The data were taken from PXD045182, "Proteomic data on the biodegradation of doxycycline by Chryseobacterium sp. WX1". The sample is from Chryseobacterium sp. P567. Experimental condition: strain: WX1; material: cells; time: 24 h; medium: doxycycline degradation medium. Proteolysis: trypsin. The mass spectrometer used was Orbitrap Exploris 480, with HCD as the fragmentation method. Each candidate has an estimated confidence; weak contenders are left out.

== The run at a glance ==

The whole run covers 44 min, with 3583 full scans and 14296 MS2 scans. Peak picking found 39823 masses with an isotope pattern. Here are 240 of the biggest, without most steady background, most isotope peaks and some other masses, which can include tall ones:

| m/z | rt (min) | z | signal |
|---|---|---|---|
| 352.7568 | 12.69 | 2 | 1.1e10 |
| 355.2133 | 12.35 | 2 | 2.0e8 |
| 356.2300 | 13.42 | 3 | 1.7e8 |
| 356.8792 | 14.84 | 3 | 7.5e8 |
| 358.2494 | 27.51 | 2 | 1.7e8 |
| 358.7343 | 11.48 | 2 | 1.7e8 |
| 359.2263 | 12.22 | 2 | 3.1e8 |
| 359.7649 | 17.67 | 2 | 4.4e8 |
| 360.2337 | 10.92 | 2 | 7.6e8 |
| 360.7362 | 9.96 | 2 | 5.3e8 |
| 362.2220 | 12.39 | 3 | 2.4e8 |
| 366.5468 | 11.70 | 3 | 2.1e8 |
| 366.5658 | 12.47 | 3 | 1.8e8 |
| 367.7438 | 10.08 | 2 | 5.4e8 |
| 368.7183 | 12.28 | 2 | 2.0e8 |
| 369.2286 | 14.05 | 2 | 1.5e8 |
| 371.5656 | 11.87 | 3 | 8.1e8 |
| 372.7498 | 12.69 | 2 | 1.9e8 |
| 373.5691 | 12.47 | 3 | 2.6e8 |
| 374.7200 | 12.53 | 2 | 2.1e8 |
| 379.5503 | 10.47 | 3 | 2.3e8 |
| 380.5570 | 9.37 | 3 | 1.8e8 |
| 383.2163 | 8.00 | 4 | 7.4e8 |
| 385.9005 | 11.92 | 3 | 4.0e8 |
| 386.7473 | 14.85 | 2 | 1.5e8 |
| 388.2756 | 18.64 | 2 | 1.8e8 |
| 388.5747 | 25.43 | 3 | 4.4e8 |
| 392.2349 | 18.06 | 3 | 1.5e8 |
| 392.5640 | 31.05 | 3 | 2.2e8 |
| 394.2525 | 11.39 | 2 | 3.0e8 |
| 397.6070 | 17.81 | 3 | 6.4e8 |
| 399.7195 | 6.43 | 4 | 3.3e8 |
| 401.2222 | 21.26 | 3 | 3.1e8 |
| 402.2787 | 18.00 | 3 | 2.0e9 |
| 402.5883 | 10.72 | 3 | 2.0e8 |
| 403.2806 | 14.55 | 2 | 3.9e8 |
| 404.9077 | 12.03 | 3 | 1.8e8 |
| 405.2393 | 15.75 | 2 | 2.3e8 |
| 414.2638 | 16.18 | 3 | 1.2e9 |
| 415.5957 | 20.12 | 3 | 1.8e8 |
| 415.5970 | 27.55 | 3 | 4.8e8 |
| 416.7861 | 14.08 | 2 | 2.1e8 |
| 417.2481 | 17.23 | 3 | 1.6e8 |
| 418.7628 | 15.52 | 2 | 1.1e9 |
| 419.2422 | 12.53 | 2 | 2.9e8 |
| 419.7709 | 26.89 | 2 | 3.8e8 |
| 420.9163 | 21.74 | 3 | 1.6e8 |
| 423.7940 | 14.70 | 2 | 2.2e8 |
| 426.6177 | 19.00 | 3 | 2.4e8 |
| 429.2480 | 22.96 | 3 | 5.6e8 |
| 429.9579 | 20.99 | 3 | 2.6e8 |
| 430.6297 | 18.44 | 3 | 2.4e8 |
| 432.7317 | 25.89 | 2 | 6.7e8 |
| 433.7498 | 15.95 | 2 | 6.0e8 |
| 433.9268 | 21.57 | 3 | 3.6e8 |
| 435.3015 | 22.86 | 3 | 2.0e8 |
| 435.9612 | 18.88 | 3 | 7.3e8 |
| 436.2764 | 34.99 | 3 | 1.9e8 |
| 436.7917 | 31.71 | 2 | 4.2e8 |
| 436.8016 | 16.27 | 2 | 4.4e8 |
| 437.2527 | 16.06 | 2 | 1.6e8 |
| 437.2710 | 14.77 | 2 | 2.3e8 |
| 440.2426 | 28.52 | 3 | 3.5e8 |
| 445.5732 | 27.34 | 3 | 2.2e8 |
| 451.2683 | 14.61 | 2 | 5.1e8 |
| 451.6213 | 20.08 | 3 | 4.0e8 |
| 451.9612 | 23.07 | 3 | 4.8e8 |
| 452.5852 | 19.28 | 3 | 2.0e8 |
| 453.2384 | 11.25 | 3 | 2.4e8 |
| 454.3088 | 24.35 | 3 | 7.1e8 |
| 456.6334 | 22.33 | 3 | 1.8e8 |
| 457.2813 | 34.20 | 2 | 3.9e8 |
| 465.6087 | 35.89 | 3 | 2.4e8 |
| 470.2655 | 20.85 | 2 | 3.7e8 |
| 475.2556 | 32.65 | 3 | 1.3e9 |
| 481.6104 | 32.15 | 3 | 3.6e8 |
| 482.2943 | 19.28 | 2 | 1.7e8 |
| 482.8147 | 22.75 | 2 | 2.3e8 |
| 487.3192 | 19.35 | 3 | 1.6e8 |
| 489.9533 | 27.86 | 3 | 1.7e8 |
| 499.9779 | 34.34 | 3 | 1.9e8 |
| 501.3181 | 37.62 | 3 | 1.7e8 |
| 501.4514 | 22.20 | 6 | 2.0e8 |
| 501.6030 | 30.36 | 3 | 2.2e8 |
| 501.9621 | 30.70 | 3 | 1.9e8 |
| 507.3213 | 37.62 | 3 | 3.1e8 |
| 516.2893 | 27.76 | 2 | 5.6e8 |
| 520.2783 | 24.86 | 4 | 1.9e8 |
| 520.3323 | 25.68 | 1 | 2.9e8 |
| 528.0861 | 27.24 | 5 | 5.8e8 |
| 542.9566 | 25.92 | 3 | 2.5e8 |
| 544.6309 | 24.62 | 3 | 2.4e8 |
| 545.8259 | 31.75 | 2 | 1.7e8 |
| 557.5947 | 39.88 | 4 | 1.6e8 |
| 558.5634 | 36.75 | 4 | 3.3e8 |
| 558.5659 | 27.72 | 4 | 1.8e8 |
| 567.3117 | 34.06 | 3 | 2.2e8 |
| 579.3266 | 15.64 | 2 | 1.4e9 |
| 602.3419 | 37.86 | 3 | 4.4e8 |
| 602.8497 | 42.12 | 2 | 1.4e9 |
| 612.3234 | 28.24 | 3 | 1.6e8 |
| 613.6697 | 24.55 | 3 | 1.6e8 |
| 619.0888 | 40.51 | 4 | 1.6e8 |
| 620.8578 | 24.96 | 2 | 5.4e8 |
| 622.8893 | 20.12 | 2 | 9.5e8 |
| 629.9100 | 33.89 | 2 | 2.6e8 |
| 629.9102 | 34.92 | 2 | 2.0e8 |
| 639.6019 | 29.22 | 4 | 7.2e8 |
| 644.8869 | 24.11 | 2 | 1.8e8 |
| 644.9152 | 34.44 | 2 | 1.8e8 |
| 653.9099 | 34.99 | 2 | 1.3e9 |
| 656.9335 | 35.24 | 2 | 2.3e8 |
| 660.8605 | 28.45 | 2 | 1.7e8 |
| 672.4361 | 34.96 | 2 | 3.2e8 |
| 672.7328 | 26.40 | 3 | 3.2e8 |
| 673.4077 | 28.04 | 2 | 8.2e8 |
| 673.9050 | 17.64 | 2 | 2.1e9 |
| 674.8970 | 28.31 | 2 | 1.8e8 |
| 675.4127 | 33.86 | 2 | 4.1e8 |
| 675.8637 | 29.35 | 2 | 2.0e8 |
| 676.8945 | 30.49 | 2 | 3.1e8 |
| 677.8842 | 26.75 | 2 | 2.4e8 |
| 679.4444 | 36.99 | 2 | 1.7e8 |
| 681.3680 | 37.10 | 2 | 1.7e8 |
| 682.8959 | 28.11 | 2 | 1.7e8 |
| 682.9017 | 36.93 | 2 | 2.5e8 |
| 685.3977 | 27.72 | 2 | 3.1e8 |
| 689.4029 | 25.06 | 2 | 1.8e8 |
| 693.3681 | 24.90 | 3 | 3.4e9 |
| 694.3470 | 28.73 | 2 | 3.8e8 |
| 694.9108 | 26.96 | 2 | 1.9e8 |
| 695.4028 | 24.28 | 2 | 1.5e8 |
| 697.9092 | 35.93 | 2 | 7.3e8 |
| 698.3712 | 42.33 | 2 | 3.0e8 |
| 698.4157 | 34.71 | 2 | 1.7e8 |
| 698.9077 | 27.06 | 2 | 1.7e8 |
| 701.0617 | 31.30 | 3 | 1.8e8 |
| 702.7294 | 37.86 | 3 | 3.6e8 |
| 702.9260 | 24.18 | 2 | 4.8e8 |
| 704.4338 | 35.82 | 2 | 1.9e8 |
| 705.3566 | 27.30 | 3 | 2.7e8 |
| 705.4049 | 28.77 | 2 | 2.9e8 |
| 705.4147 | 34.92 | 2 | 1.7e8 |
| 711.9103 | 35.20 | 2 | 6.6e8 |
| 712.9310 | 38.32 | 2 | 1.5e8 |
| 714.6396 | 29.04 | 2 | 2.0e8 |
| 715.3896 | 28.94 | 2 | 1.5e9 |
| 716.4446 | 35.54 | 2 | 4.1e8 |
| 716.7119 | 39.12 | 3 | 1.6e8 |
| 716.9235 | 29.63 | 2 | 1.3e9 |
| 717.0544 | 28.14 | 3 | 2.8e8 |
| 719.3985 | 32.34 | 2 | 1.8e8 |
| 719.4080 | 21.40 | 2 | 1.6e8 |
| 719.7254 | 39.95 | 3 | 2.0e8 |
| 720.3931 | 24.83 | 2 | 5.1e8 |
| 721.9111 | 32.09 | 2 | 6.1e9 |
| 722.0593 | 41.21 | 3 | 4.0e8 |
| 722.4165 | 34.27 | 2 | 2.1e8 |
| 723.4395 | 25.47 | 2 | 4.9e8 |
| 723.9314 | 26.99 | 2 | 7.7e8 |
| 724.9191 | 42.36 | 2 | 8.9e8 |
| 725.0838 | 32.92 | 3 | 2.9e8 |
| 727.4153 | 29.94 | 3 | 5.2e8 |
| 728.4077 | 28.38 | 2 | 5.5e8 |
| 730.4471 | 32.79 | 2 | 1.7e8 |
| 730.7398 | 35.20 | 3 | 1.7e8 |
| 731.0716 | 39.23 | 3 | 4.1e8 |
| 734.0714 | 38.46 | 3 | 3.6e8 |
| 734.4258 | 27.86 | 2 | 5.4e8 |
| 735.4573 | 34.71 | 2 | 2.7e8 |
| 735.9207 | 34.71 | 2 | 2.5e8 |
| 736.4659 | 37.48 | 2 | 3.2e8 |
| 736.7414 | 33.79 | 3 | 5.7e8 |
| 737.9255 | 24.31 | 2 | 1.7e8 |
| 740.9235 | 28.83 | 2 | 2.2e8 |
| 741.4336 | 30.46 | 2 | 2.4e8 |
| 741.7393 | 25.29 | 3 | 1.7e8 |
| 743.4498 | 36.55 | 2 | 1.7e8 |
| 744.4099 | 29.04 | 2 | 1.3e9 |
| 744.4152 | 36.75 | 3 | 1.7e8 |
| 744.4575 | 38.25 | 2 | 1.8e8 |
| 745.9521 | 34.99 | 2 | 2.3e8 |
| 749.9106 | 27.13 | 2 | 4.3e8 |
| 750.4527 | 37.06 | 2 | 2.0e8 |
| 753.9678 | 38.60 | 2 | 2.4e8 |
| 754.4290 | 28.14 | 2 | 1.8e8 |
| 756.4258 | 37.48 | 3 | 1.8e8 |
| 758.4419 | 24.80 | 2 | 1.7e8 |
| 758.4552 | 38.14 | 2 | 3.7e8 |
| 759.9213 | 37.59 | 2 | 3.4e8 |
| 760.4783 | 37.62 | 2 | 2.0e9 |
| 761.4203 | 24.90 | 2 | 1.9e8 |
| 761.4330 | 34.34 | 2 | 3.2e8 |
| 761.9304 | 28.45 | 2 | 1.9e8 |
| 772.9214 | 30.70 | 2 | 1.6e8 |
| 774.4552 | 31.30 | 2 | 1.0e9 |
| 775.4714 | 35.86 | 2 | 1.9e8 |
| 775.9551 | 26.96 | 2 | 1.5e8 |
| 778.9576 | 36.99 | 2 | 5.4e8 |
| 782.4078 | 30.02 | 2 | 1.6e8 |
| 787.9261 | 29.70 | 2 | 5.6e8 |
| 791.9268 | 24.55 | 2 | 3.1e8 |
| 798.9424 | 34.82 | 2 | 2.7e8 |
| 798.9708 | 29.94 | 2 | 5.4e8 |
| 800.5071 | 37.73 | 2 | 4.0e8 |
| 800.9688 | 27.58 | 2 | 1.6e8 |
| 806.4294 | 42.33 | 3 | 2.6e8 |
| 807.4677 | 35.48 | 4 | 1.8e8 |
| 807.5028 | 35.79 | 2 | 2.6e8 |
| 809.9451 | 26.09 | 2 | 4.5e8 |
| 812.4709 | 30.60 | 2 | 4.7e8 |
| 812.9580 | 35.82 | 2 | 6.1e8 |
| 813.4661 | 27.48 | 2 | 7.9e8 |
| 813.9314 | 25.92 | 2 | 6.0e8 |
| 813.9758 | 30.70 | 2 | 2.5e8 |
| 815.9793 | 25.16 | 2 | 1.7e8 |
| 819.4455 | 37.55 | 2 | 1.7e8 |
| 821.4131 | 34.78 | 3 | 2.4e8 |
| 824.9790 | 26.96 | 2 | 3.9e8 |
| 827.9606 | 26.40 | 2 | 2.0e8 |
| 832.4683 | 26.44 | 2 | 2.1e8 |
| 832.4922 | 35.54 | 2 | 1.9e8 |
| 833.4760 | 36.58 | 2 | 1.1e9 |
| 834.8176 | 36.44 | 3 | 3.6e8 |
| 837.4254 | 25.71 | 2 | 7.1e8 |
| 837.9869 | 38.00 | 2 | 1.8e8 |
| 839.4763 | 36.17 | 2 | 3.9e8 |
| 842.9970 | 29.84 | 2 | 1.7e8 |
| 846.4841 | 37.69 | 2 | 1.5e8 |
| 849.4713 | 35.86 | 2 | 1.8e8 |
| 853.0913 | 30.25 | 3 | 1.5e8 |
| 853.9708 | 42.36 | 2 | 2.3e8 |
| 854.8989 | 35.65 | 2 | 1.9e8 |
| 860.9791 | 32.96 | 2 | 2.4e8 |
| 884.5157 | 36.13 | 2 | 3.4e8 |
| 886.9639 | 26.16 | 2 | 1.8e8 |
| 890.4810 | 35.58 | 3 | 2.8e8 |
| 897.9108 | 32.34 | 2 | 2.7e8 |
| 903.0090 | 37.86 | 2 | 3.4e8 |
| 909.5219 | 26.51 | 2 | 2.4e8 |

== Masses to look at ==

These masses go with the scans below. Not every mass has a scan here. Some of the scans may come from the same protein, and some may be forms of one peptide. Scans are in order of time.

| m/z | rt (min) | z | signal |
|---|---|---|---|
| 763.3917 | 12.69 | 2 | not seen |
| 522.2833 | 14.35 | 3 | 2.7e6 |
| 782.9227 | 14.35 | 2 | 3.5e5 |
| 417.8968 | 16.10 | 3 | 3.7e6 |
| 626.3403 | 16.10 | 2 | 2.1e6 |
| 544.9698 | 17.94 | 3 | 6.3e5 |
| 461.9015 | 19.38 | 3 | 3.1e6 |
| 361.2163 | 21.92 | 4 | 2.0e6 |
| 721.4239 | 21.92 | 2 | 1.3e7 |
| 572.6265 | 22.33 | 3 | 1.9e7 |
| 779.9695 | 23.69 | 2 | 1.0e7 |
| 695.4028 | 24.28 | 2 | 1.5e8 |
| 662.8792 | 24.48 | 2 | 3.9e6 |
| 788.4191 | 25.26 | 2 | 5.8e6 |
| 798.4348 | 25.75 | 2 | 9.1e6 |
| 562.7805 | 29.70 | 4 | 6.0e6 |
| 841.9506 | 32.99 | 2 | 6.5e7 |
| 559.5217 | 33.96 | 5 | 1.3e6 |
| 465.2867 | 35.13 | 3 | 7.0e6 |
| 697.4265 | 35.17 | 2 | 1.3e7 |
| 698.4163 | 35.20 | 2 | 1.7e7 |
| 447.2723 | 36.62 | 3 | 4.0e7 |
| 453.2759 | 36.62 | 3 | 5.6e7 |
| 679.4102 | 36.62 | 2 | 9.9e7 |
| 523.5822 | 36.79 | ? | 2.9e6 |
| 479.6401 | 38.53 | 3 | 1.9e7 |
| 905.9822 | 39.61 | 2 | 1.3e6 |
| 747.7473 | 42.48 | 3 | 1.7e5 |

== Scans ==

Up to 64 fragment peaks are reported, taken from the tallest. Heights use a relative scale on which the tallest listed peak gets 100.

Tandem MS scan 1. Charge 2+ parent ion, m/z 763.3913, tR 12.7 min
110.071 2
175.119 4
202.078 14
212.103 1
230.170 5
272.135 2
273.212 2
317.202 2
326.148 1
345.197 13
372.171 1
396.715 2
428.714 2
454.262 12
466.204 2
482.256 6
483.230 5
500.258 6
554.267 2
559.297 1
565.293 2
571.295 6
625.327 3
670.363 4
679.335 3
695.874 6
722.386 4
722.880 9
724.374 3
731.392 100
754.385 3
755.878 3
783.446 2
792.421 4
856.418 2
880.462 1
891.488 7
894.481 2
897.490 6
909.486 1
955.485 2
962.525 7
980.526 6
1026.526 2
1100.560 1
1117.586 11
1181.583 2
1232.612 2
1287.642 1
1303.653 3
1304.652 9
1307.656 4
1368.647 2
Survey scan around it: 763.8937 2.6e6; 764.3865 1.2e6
Peaks accounted for: 175.119 y1 | 500.258 y4 | 571.295 y5 | 670.363 y6 | 783.446 y7 | 897.490 y8 | 1181.583 y10 | 345.197 b1 | 482.256 b2 | 856.418 b5 | 428.714 b5^2 | 955.485 b6 | 1026.526 b7 | 272.135 y2-NH3 | 483.230 y4-NH3 | 554.267 y5-NH3 | 880.462 y8-NH3 | 980.526 y9-CH4SO | 1117.586 y10-CH4SO | 565.293 b3-CH4SO | 679.335 b4-CH4SO | 792.421 b5-CH4SO | 891.488 b6-CH4SO | 962.525 b7-CH4SO | 317.202 a1 | 454.262 a2 | 731.392 p-CH4SO^2 | 754.385 p-H2O^2 | 326.148 int(PNN) | 110.071 imm(H) | 230.170 intact tag
Interpretation: [+229.1629]-DHM[+15.9949]NLVAPNNR (prob. 99%)

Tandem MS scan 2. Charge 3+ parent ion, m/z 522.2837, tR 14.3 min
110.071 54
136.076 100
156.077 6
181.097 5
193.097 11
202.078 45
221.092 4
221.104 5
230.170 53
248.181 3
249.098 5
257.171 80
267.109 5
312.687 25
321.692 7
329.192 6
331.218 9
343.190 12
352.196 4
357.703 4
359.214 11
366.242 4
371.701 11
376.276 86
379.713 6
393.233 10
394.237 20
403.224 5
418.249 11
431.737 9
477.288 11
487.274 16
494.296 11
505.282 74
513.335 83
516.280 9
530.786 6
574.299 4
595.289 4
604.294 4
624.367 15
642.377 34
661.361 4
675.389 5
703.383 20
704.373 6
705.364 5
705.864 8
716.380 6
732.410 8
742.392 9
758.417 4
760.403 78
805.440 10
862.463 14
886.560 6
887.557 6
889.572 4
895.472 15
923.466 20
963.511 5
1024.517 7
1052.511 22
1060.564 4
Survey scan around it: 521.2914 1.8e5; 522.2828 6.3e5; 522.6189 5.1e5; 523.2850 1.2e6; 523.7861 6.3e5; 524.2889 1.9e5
Peaks accounted for: 376.276 y1 | 513.335 y2 | 257.171 y2^2 | 642.377 y3 | 321.692 y3^2 | 805.440 y4 | 403.224 y4^2 | 862.463 y5 | 431.737 y5^2 | 963.511 y6 | 1060.564 y7 | 530.786 y7^2 | 574.299 y8^2 | 331.218 b1 | 418.249 b2 | 505.282 b3 | 703.383 b5 | 760.403 b6 | 923.466 b7 | 1052.511 b8 | 595.289 b9^2 | 624.367 y3-H2O | 312.687 y3-H2O^2 | 487.274 b3-H2O | 742.392 b6-H2O | 477.288 a3 | 675.389 a5 | 732.410 a6 | 895.472 a7 | 1024.517 a8 | 516.280 p-H2O^3 | 193.097 int(GY-CO) | 221.092 int(GY) | 249.098 int(EH-H2O) | 267.109 int(EH) | 110.071 imm(H) | 136.076 imm(Y) | 230.170 intact tag
Interpretation: [+229.1629]-TSSPTGYEHK[+229.1629] (prob. 99%)

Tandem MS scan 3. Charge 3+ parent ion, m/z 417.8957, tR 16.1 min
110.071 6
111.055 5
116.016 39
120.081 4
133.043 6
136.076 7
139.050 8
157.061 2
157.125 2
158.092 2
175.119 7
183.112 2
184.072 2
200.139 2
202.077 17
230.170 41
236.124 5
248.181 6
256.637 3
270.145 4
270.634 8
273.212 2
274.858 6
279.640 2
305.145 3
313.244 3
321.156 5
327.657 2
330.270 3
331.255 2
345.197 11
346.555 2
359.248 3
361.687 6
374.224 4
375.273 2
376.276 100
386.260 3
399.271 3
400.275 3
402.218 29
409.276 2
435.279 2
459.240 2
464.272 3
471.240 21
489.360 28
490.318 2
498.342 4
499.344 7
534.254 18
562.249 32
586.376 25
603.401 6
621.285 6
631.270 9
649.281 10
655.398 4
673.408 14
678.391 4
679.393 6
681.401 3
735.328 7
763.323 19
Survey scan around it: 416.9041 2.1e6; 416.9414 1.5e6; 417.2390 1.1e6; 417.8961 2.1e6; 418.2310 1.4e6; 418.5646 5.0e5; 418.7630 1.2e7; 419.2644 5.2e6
Peaks accounted for: 376.276 y1 | 489.360 y2 | 603.401 y3 | 345.197 b1 | 402.218 b2 | 562.249 b3 | 649.281 b4 | 763.323 b5 | 359.248 y1-NH3 | 586.376 y3-NH3 | 673.408 y4-NH3 | 631.270 b4-H2O | 374.224 a2 | 534.254 a3 | 621.285 a4 | 735.328 a5 | 133.043 imm(C(cam)) | 230.170 intact tag
Interpretation: [+229.1629]-DGC[+57.0215]SNLK[+229.1629] (prob. 99%)

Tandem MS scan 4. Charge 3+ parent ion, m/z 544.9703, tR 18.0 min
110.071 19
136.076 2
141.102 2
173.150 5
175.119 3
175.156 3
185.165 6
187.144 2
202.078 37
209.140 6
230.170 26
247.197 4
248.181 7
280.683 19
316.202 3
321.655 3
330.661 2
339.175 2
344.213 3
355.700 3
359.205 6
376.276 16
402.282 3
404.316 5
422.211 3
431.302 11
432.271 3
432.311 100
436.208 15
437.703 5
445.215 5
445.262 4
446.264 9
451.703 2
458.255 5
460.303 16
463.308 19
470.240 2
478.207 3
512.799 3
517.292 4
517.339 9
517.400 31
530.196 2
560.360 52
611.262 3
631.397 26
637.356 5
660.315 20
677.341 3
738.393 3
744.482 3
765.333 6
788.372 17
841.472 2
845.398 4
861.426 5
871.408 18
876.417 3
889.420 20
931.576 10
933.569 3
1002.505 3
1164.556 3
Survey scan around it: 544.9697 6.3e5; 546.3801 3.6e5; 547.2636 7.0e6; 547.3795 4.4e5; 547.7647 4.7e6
Peaks accounted for: 376.276 y1 | 463.308 y2 | 560.360 y3 | 280.683 y3^2 | 631.397 y4 | 316.202 y4^2 | 744.482 y5 | 344.213 b1 | 458.255 b3 | 660.315 b5 | 788.372 b6 | 889.420 b7 | 1002.505 b8 | 871.408 b7-H2O | 861.426 a7 | 230.170 intact tag
Interpretation: [+229.1629]-NGGSDQTIAPSK[+229.1629] (prob. 99%)

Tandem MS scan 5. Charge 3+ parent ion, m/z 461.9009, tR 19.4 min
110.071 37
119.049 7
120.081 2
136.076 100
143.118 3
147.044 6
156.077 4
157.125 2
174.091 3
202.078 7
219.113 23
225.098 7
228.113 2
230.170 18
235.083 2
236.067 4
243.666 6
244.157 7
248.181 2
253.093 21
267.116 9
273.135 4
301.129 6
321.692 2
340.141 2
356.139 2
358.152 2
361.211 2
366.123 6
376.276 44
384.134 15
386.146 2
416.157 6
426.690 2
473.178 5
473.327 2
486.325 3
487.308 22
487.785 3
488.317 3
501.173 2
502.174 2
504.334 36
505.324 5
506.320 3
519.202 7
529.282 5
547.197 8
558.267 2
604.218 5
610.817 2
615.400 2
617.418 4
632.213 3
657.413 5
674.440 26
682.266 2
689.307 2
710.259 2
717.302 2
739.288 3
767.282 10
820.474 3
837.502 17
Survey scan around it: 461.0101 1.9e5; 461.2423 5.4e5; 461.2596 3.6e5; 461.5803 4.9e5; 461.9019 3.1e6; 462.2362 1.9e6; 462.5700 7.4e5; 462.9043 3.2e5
Peaks accounted for: 376.276 y1 | 504.334 y2 | 617.418 y3 | 674.440 y4 | 837.502 y5 | 487.785 y6^2 | 610.817 y8^2 | 547.197 b4 | 710.259 b5 | 767.282 b6 | 486.325 y2-H2O | 487.308 y2-NH3 | 244.157 y2-NH3^2 | 657.413 y4-NH3 | 820.474 y5-NH3 | 267.116 a2 | 519.202 a4 | 682.266 a5 | 739.288 a6 | 225.098 int(DH-CO) | 253.093 int(DH) | 273.135 int(HY-CO) | 301.129 int(HY) | 358.152 int(HYG) | 384.134 int(MDH) | 416.157 int(DHY) | 473.178 int(DHYG) | 110.071 imm(H) | 136.076 imm(Y) | 230.170 intact tag
Interpretation: YMDHYGIQK[+229.1629] (prob. 99%)

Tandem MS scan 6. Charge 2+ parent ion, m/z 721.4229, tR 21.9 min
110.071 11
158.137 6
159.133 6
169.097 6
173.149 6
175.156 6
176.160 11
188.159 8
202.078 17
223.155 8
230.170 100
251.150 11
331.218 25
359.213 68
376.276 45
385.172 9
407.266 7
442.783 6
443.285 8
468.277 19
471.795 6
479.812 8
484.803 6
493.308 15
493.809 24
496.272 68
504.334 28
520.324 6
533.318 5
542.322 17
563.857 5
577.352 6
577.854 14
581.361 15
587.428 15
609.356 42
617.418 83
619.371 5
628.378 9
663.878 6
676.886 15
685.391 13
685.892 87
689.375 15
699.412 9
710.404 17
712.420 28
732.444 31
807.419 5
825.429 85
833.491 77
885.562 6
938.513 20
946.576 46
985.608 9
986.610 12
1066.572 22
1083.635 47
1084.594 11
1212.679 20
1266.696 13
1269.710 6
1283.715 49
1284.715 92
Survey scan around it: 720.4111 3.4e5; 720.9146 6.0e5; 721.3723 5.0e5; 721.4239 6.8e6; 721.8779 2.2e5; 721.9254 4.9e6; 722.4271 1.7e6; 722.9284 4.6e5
Peaks accounted for: 376.276 y1 | 504.334 y2 | 617.418 y3 | 732.444 y4 | 833.491 y5 | 946.576 y6 | 1083.635 y7 | 542.322 y7^2 | 359.213 b1 | 496.272 b2 | 609.356 b3 | 710.404 b4 | 825.429 b5 | 938.513 b6 | 1066.572 b7 | 533.318 y7-H2O^2 | 807.419 b5-H2O | 331.218 a1 | 468.277 a2 | 581.361 a3 | 712.420 p-H2O^2 | 223.155 int(HL-CO) | 251.150 int(HL) | 110.071 imm(H) | 230.170 intact tag
Interpretation: [+229.1629]-EHLTDLQK[+229.1629] (prob. 99%)

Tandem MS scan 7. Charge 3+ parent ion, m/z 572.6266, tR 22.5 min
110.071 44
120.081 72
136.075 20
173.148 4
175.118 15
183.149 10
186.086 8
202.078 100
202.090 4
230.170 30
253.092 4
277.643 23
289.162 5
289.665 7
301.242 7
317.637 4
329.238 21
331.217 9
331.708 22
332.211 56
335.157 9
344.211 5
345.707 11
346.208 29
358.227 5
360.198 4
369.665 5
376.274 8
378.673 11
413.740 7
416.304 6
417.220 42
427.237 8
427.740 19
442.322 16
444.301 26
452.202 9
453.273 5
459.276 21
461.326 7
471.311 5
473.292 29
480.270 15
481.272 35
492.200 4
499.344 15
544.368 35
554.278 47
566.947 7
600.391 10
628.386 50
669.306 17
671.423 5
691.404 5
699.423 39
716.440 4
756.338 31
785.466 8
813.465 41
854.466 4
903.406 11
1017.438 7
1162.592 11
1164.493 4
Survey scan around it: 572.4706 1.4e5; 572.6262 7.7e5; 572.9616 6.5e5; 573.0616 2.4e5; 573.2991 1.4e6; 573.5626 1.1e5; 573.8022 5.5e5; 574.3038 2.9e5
Peaks accounted for: 175.118 y1 | 289.162 y2 | 360.198 y3 | 417.220 y4 | 554.278 y5 | 277.643 y5^2 | 669.306 y6 | 335.157 y6^2 | 756.338 y7 | 378.673 y7^2 | 903.406 y8 | 452.202 y8^2 | 329.238 b1 | 442.322 b2 | 499.344 b3 | 628.386 b4 | 699.423 b5 | 813.465 b6 | 1162.592 b9 | 369.665 y7-H2O^2 | 301.242 a1 | 600.391 a4 | 785.466 a6 | 566.947 p-NH3^3 | 186.086 int(AN) | 253.092 int(DH) | 110.071 imm(H) | 120.081 imm(F) | 230.170 intact tag
Interpretation: [+229.1629]-VIGEANFSDHGANR (prob. 99%)

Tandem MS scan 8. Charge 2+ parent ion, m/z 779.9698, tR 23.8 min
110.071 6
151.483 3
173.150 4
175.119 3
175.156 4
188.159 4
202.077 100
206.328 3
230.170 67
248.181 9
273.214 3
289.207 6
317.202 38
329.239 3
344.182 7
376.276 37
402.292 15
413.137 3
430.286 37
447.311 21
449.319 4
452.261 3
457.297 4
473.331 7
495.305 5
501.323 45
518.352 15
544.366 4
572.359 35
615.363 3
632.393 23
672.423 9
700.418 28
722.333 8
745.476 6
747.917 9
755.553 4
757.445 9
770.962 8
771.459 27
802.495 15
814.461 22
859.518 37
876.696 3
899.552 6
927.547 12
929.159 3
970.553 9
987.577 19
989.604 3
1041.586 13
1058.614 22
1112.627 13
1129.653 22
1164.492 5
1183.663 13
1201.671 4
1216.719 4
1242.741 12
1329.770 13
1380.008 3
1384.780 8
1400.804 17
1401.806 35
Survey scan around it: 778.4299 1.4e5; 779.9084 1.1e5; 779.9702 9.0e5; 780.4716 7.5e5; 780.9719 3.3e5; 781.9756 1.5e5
Peaks accounted for: 376.276 y1 | 447.311 y2 | 518.352 y3 | 632.393 y4 | 745.476 y5 | 802.495 y6 | 859.518 y7 | 987.577 y8 | 1058.614 y9 | 1129.653 y10 | 1242.741 y11 | 317.202 b1 | 430.286 b2 | 501.323 b3 | 572.359 b4 | 700.418 b5 | 757.445 b6 | 814.461 b7 | 927.547 b8 | 1041.586 b9 | 1112.627 b10 | 1183.663 b11 | 615.363 y4-NH3 | 970.553 y8-NH3 | 289.207 a1 | 402.292 a2 | 473.331 a3 | 544.366 a4 | 672.423 a5 | 899.552 a8 | 770.962 p-H2O^2 | 771.459 p-NH3^2 | 230.170 intact tag
Interpretation: [+229.1629]-SIAAQGGINAAK[+229.1629] (prob. 99%)

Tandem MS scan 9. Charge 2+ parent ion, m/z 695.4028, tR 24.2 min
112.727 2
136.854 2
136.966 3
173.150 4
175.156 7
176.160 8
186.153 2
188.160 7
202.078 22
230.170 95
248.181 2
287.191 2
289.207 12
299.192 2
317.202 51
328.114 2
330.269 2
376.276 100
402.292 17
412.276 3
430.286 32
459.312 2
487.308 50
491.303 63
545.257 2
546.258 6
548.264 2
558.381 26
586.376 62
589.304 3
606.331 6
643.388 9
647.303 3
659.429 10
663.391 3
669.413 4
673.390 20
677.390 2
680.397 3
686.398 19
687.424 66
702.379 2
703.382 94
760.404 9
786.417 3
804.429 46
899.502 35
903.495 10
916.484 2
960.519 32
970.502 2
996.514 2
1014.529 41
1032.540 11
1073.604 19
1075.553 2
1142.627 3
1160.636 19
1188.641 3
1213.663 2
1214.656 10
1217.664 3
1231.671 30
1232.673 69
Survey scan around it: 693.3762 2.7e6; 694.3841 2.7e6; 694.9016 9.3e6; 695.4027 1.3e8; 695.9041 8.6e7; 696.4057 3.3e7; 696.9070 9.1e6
Peaks accounted for: 376.276 y1 | 491.303 y2 | 606.331 y3 | 703.382 y4 | 804.429 y5 | 903.495 y6 | 960.519 y7 | 1073.604 y8 | 317.202 b1 | 430.286 b2 | 487.308 b3 | 586.376 b4 | 687.424 b5 | 899.502 b7 | 1014.529 b8 | 589.304 y3-NH3 | 786.417 y5-H2O | 412.276 b2-H2O | 669.413 b5-H2O | 996.514 b8-H2O | 289.207 a1 | 402.292 a2 | 459.312 a3 | 558.381 a4 | 659.429 a5 | 686.398 p-H2O^2 | 328.114 int(PDD) | 230.170 intact tag
Interpretation: [+229.1629]-SLGVTPDDK[+229.1629] (prob. 99%)

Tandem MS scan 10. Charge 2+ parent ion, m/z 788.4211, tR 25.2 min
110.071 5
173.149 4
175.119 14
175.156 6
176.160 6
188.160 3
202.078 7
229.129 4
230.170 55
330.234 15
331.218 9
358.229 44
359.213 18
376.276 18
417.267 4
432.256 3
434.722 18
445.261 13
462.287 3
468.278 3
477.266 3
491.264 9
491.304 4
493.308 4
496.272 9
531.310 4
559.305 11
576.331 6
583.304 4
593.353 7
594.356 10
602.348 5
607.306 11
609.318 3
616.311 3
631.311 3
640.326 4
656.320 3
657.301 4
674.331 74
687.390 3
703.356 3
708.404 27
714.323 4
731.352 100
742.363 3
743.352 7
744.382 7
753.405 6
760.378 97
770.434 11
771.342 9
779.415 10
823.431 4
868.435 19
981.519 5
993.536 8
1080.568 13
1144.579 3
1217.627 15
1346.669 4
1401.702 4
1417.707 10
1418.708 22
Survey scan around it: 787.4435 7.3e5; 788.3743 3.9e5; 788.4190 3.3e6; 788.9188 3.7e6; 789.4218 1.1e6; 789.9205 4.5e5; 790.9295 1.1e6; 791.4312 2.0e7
Peaks accounted for: 175.119 y1 | 432.256 y4 | 708.404 y6 | 823.431 y7 | 993.536 y9 | 1080.568 y10 | 1217.627 y11 | 609.318 y11^2 | 359.213 b1 | 496.272 b2 | 583.304 b3 | 640.326 b4 | 753.405 b5 | 868.435 b6 | 434.722 b6^2 | 981.519 b7 | 491.264 b7^2 | 1144.579 b8 | 616.311 b9^2 | 229.129 y2-NH3 | 607.306 b9-H2O^2 | 331.218 a1 | 468.278 a2 | 779.415 p-H2O^2 | 110.071 imm(H) | 230.170 intact tag
Interpretation: [+229.1629]-EHSGIDLYSVAR (prob. 99%)

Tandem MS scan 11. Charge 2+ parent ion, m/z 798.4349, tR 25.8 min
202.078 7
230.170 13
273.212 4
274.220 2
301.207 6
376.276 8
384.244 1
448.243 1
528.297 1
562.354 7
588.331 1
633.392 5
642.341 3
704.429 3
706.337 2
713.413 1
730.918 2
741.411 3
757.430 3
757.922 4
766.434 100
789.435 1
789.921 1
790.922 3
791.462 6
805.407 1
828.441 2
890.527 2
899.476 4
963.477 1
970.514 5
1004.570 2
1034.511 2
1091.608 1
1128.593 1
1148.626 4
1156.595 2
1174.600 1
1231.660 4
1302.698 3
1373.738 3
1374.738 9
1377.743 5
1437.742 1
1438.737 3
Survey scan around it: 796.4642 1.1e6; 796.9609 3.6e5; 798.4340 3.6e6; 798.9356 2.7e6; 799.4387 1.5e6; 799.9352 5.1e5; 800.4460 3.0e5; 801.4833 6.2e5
Peaks accounted for: 376.276 y1 | 562.354 y2 | 633.392 y3 | 704.429 y4 | 791.462 y5 | 890.527 y6 | 1004.570 y7 | 1091.608 y8 | 1148.626 y9 | 301.207 b1 | 448.243 b2 | 706.337 b5 | 805.407 b6 | 963.477 b8 | 1034.511 b9 | 1231.660 y10-CH4SO | 384.244 b2-CH4SO | 528.297 b4-CH4SO | 642.341 b5-CH4SO | 741.411 b6-CH4SO | 828.441 b7-CH4SO | 899.476 b8-CH4SO | 970.514 b9-CH4SO | 1156.595 b10-CH4SO | 273.212 a1 | 766.434 p-CH4SO^2 | 789.435 p-H2O^2 | 789.921 p-NH3^2 | 230.170 intact tag
Interpretation: [+229.1629]-AM[+15.9949]GSNVSAAWK[+229.1629] (prob. 99%)

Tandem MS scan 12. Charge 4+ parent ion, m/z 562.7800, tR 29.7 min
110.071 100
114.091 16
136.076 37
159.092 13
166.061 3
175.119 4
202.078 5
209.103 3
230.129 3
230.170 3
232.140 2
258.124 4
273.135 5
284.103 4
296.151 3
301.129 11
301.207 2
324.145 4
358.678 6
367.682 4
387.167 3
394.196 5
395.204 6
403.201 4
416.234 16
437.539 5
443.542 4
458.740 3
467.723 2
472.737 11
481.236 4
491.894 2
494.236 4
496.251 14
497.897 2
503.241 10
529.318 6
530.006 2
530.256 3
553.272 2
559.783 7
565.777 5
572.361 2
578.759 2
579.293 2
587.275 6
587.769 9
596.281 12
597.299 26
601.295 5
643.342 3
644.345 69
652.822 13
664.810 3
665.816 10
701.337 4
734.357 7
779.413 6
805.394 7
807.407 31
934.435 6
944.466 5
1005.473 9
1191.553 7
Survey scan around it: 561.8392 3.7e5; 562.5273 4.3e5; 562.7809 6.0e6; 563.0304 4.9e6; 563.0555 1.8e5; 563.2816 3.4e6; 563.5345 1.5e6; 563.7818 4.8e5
Peaks accounted for: 559.783 y10^2 | 652.822 y11^2 | 481.236 y12^3 | 301.207 b1 | 416.234 b2 | 529.318 b3 | 644.345 b4 | 807.407 b5 | 944.466 b6 | 472.737 b6^2 | 565.777 b7^2 | 601.295 b8^2 | 665.816 b9^2 | 701.337 b10^2 | 114.091 y1-H2O | 779.413 a5 | 209.103 int(AH) | 230.129 int(WA-CO) | 258.124 int(WA) | 273.135 int(YH-CO) | 296.151 int(HW-CO) | 301.129 int(YH) | 324.145 int(HW) | 387.167 int(WAE) | 110.071 imm(H) | 136.076 imm(Y) | 159.092 imm(W) | 230.170 intact tag
Interpretation: [+229.1629]-ADIDYHWAEAHTTYGRL (prob. 99%)

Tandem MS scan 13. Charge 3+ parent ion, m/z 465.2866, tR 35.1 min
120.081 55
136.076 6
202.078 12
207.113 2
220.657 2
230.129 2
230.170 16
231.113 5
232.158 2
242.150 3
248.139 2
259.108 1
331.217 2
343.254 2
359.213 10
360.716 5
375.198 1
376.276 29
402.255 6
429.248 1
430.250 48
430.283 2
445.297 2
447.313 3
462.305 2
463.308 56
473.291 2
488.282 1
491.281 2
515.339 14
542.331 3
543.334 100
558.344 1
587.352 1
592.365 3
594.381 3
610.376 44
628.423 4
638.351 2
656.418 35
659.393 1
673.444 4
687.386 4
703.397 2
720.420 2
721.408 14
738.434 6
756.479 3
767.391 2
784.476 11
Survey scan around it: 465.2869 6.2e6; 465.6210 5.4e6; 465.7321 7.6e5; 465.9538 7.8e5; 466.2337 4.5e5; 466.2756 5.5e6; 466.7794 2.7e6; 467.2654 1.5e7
Peaks accounted for: 376.276 y1 | 463.308 y2 | 232.158 y2^2 | 610.376 y3 | 738.434 y4 | 359.213 b1 | 430.250 b2 | 543.334 b3 | 656.418 b4 | 784.476 b5 | 445.297 y2-H2O | 592.365 y3-H2O | 720.420 y4-H2O | 721.408 y4-NH3 | 360.716 y4-H2O^2 | 331.217 a1 | 402.255 a2 | 515.339 a3 | 628.423 a4 | 756.479 a5 | 242.150 int(LQ) | 120.081 imm(F) | 230.170 intact tag
Interpretation: [+229.1629]-EALLQFSK[+229.1629] (prob. 99%)

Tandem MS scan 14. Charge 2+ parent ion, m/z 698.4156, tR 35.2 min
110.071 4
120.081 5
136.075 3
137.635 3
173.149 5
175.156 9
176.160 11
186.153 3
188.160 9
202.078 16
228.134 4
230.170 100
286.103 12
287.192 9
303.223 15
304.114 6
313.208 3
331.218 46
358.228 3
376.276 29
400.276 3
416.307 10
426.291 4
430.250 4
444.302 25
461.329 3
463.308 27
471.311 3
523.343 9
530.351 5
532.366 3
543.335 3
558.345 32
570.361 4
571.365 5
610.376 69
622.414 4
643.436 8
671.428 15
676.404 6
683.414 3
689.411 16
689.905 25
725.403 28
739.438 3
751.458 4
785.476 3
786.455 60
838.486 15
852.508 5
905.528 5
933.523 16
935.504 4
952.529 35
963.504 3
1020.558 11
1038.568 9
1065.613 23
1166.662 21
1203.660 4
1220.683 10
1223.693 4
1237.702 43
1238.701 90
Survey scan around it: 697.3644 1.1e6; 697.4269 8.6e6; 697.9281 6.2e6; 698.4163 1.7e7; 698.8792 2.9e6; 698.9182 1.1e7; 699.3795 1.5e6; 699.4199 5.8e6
Peaks accounted for: 376.276 y1 | 463.308 y2 | 610.376 y3 | 725.403 y4 | 838.486 y5 | 952.529 y6 | 1065.613 y7 | 331.218 b1 | 444.302 b2 | 558.345 b3 | 671.428 b4 | 786.455 b5 | 933.523 b6 | 1020.558 b7 | 935.504 y6-NH3 | 426.291 b2-H2O | 303.223 a1 | 416.307 a2 | 530.351 a3 | 643.436 a4 | 905.528 a6 | 689.411 p-H2O^2 | 689.905 p-NH3^2 | 228.134 int(LN) | 120.081 imm(F) | 230.170 intact tag
Interpretation: [+229.1629]-TLNLN[+0.9840]FSK[+229.1629] (prob. 99%)

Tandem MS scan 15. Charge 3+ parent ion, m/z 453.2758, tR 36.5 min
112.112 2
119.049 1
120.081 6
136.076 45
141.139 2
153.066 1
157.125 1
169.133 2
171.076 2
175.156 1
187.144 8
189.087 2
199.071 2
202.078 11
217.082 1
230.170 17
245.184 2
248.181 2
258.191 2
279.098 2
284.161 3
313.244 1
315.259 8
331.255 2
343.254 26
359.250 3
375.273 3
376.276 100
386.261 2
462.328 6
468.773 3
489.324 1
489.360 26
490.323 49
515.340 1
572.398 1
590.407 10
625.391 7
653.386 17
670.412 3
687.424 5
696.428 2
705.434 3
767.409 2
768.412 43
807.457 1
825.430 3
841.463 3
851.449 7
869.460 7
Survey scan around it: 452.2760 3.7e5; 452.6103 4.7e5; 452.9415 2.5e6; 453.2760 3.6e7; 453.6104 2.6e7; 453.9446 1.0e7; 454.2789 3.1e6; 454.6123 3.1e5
Peaks accounted for: 376.276 y1 | 489.360 y2 | 245.184 y2^2 | 590.407 y3 | 705.434 y4 | 343.254 b1 | 490.323 b2 | 653.386 b3 | 768.412 b4 | 869.460 b5 | 359.250 y1-NH3 | 572.398 y3-H2O | 687.424 y4-H2O | 851.449 b5-H2O | 315.259 a1 | 462.328 a2 | 625.391 a3 | 841.463 a5 | 189.087 int(DT-CO) | 199.071 int(DT-H2O) | 217.082 int(DT) | 279.098 int(YD) | 120.081 imm(F) | 136.076 imm(Y) | 230.170 intact tag
Interpretation: [+229.1629]-LFYDTIK[+229.1629] (prob. 98%)

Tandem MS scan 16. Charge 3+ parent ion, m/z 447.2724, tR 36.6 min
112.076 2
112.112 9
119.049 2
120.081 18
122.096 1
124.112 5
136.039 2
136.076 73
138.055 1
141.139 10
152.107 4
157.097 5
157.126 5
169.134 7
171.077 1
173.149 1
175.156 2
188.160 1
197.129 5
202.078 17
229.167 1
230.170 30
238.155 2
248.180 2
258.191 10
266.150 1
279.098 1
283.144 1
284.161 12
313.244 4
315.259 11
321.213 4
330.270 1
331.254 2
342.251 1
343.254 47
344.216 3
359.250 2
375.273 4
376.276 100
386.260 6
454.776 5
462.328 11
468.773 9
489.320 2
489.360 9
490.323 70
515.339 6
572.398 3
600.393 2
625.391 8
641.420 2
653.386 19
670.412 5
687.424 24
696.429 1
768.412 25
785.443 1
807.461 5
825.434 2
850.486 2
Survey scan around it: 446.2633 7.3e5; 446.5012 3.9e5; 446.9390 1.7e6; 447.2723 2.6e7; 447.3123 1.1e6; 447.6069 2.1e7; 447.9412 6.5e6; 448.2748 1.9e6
Relative to scan 15, this peptide measures about 18.01 Da lighter. The peaks in common include that scan's b1, b2, b3, b4, y1 and y2. Moved by the same mass: that scan's y3 to 572.398, y4 to 687.424.
Peaks accounted for: 376.276 y1 | 489.360 y2 | 572.398 y3 | 687.424 y4 | 344.216 y4^2 | 850.486 y5 | 343.254 b1 | 490.323 b2 | 653.386 b3 | 768.412 b4 | 359.250 y1-NH3 | 315.259 a1 | 462.328 a2 | 625.391 a3 | 169.134 int(T[-18.0106]I-CO) | 197.129 int(T[-18.0106]I) | 279.098 int(YD) | 120.081 imm(F) | 136.076 imm(Y) | 230.170 intact tag
Interpretation: [+229.1629]-LFYDT[-18.0106]IK[+229.1629] (prob. 90%)

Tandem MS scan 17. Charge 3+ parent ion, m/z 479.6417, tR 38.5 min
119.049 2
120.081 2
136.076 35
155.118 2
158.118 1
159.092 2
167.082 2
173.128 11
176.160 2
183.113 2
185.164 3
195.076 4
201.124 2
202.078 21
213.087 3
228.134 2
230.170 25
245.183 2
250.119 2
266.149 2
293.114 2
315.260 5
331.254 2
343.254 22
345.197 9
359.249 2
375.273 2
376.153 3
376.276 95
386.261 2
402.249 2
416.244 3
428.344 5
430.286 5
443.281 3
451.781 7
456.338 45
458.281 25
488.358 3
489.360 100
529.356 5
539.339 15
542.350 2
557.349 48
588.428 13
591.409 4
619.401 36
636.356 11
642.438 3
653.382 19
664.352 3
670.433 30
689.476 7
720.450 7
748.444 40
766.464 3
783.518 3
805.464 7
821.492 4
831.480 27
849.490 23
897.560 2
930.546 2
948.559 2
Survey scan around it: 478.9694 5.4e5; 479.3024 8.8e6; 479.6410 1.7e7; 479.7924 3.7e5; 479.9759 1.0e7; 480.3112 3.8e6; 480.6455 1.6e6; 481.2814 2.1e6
Peaks accounted for: 376.276 y1 | 489.360 y2 | 245.183 y2^2 | 588.428 y3 | 689.476 y4 | 343.254 b1 | 456.338 b2 | 619.401 b3 | 748.444 b4 | 849.490 b5 | 948.559 b6 | 359.249 y1-NH3 | 831.480 b5-H2O | 930.546 b6-H2O | 315.260 a1 | 428.344 a2 | 591.409 a3 | 720.450 a4 | 821.492 a5 | 173.128 int(TV-CO) | 183.113 int(TV-H2O) | 201.124 int(TV) | 293.114 int(YE) | 136.076 imm(Y) | 230.170 intact tag
Interpretation: [+229.1629]-LIYETVLK[+229.1629] (prob. 95%)

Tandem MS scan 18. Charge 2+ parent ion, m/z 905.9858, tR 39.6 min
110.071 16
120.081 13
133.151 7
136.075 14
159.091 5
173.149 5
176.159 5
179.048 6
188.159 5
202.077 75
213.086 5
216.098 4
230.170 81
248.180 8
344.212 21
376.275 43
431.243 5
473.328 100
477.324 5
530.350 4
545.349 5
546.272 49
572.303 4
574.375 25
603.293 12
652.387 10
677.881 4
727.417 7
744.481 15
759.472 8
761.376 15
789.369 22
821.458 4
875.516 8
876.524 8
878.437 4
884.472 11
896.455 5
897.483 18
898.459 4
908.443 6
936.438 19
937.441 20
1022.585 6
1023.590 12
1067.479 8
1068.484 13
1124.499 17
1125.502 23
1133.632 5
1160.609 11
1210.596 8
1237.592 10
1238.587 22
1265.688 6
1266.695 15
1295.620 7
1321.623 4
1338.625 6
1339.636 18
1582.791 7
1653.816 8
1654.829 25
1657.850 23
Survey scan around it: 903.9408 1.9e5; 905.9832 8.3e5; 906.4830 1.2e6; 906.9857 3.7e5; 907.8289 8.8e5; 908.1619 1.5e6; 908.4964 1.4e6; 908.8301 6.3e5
Peaks accounted for: 376.275 y1 | 473.328 y2 | 574.375 y3 | 744.481 y5 | 875.516 y6 | 1022.585 y7 | 1265.688 y9 | 344.212 b1 | 431.243 b2 | 546.272 b3 | 603.293 b4 | 789.369 b5 | 936.438 b6 | 1067.479 b7 | 1124.499 b8 | 1237.592 b9 | 1338.625 b10 | 761.376 a5 | 908.443 a6 | 120.081 imm(F) | 159.091 imm(W) | 230.170 intact tag | 876.524 y6 13C | 937.441 b6 13C | 1125.502 b8 13C
Interpretation: [+229.1629]-NSDGWFMGITPK[+229.1629] (prob. 99%)

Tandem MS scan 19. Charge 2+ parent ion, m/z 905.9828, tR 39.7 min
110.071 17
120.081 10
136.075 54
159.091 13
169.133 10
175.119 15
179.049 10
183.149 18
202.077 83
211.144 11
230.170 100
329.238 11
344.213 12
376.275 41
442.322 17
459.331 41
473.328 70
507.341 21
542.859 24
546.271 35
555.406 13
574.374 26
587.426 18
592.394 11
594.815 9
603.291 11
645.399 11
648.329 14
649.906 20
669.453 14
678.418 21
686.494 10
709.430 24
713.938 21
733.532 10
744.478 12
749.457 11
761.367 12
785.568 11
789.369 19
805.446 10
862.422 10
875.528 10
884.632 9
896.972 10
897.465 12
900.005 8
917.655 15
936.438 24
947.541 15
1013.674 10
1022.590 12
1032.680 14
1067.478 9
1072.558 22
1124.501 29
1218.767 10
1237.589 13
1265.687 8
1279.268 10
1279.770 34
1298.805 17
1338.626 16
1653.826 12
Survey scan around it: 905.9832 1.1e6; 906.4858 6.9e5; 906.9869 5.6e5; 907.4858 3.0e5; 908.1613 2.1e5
Same precursor as scan 18 and at about the same time. Recurring here: that scan's b10, y1, y2, y3, y5, y6, y7 and y9.
Peaks accounted for: 376.275 y1 | 473.328 y2 | 574.374 y3 | 744.478 y5 | 875.528 y6 | 1022.590 y7 | 1265.687 y9 | 344.213 b1 | 546.271 b3 | 603.291 b4 | 789.369 b5 | 936.438 b6 | 1067.478 b7 | 1124.501 b8 | 1237.589 b9 | 1338.626 b10 | 669.453 y4-H2O | 896.972 p-H2O^2 | 897.465 p-NH3^2 | 120.081 imm(F) | 159.091 imm(W) | 230.170 intact tag
Interpretation: [+229.1629]-NSDGWFMGITPK[+229.1629] (prob. 99%)

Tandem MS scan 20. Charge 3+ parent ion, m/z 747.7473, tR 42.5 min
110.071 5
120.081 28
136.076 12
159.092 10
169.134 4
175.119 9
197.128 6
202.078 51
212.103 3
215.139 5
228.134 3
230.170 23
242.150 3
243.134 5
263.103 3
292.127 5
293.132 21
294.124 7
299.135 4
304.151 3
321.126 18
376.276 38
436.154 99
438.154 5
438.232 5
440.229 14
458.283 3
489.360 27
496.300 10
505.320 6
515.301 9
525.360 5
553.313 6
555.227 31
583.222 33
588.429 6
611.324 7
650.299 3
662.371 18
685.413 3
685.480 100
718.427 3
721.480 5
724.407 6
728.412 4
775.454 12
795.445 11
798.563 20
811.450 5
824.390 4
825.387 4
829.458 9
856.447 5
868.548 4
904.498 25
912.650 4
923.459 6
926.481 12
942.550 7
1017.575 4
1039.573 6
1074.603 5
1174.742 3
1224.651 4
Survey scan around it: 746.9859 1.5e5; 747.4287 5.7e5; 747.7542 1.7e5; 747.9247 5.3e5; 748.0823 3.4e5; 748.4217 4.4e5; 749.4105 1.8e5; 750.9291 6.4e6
Peaks accounted for: 175.119 y1 | 496.300 y4 | 611.324 y5 | 724.407 y6 | 795.445 y7 | 926.481 y8 | 1039.573 y9 | 1224.651 y11 | 515.301 b3 | 662.371 b4 | 775.454 b5 | 904.498 b6 | 1017.575 b7 | 1074.603 b8 | 110.071 imm(H) | 120.081 imm(F) | 230.170 intact tag
Interpretation: [+229.1629]-VADFLELGQLMAIDALHR (prob. 99%)

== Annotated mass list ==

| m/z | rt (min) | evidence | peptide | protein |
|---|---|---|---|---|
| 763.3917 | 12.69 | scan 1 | [+229.1629]-DHM[+15.9949]NLVAPNNR | succinate dehydrogenase (A0A411DI48) |
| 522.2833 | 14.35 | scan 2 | [+229.1629]-TSSPTGYEHK[+229.1629] | M42 family peptidase (A0A411DT69) |
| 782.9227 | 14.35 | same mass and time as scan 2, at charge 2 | [+229.1629]-TSSPTGYEHK[+229.1629] | M42 family peptidase (A0A411DT69) |
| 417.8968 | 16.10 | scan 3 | [+229.1629]-DGC[+57.0215]SNLK[+229.1629] | Peptidoglycan glycosyltransferase (A0A411DRK9) |
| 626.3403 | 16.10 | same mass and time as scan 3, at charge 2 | [+229.1629]-DGC[+57.0215]SNLK[+229.1629] | Peptidoglycan glycosyltransferase (A0A411DRK9) |
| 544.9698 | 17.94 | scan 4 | [+229.1629]-NGGSDQTIAPSK[+229.1629] | M42 family peptidase (A0A411DT69) |
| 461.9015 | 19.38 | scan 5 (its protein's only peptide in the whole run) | YMDHYGIQK[+229.1629] | Alpha/beta fold hydrolase (A0A411DIY7) (rests on one peptide) |
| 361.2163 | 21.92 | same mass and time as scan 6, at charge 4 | [+229.1629]-EHLTDLQK[+229.1629] | Peptidoglycan glycosyltransferase (A0A411DRK9) |
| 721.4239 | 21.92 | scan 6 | [+229.1629]-EHLTDLQK[+229.1629] | Peptidoglycan glycosyltransferase (A0A411DRK9) |
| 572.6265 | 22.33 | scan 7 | [+229.1629]-VIGEANFSDHGANR | succinate dehydrogenase (A0A411DI48) |
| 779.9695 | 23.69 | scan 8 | [+229.1629]-SIAAQGGINAAK[+229.1629] | succinate dehydrogenase (A0A411DI48) |
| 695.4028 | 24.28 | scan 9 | [+229.1629]-SLGVTPDDK[+229.1629] | Peptidoglycan glycosyltransferase (A0A411DRK9) |
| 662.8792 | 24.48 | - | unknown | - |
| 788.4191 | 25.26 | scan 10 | [+229.1629]-EHSGIDLYSVAR | Peptidoglycan glycosyltransferase (A0A411DRK9) |
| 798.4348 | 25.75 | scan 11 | [+229.1629]-AM[+15.9949]GSNVSAAWK[+229.1629] | succinate dehydrogenase (A0A411DI48) |
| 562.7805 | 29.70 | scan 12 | [+229.1629]-ADIDYHWAEAHTTYGRL | rpsC |
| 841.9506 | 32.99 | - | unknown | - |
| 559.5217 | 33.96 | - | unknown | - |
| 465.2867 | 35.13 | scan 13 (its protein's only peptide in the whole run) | [+229.1629]-EALLQFSK[+229.1629] | kdsB (rests on one peptide) |
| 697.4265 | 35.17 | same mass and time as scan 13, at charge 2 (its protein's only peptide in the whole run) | [+229.1629]-EALLQFSK[+229.1629] | kdsB (rests on one peptide) |
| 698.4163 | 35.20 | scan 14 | [+229.1629]-TLNLN[+0.9840]FSK[+229.1629] | alpha-L-fucosidase (A0A411DTA2) |
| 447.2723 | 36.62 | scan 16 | [+229.1629]-LFYDT[-18.0106]IK[+229.1629] | succinate dehydrogenase (A0A411DI48) |
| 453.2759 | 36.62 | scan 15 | [+229.1629]-LFYDTIK[+229.1629] | succinate dehydrogenase (A0A411DI48) |
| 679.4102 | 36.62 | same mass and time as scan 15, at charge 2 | [+229.1629]-LFYDTIK[+229.1629] | succinate dehydrogenase (A0A411DI48) |
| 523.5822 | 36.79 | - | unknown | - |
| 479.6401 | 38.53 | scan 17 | [+229.1629]-LIYETVLK[+229.1629] | M42 family peptidase (A0A411DT69) |
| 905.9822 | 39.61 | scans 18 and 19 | [+229.1629]-NSDGWFMGITPK[+229.1629] | Peptidoglycan glycosyltransferase (A0A411DRK9) |
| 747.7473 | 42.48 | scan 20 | [+229.1629]-VADFLELGQLMAIDALHR | succinate dehydrogenase (A0A411DI48) |

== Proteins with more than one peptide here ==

- Scans 1, 7, 8, 11, 15, 16 and 20: 6 peptides of succinate dehydrogenase (EU348_02085, A0A411DI48, Chryseobacterium indologenes). These scans cover residues 22-32, 74-85, 97-103, 240-250, 453-466 and 591-608 of its 670 residues.
- Scans 2, 4 and 17: 3 peptides of M42 family peptidase (EU348_21195, A0A411DT69, Chryseobacterium indologenes). These scans cover residues 17-26, 89-100 and 340-347 of its 357 residues.
- Scans 3, 6, 9, 10, 18 and 19: 5 peptides of Peptidoglycan glycosyltransferase (EU348_18195, A0A411DRK9, Chryseobacterium indologenes). These scans cover residues 119-130, 344-351, 661-672, 716-724 and 733-739 of its 792 residues.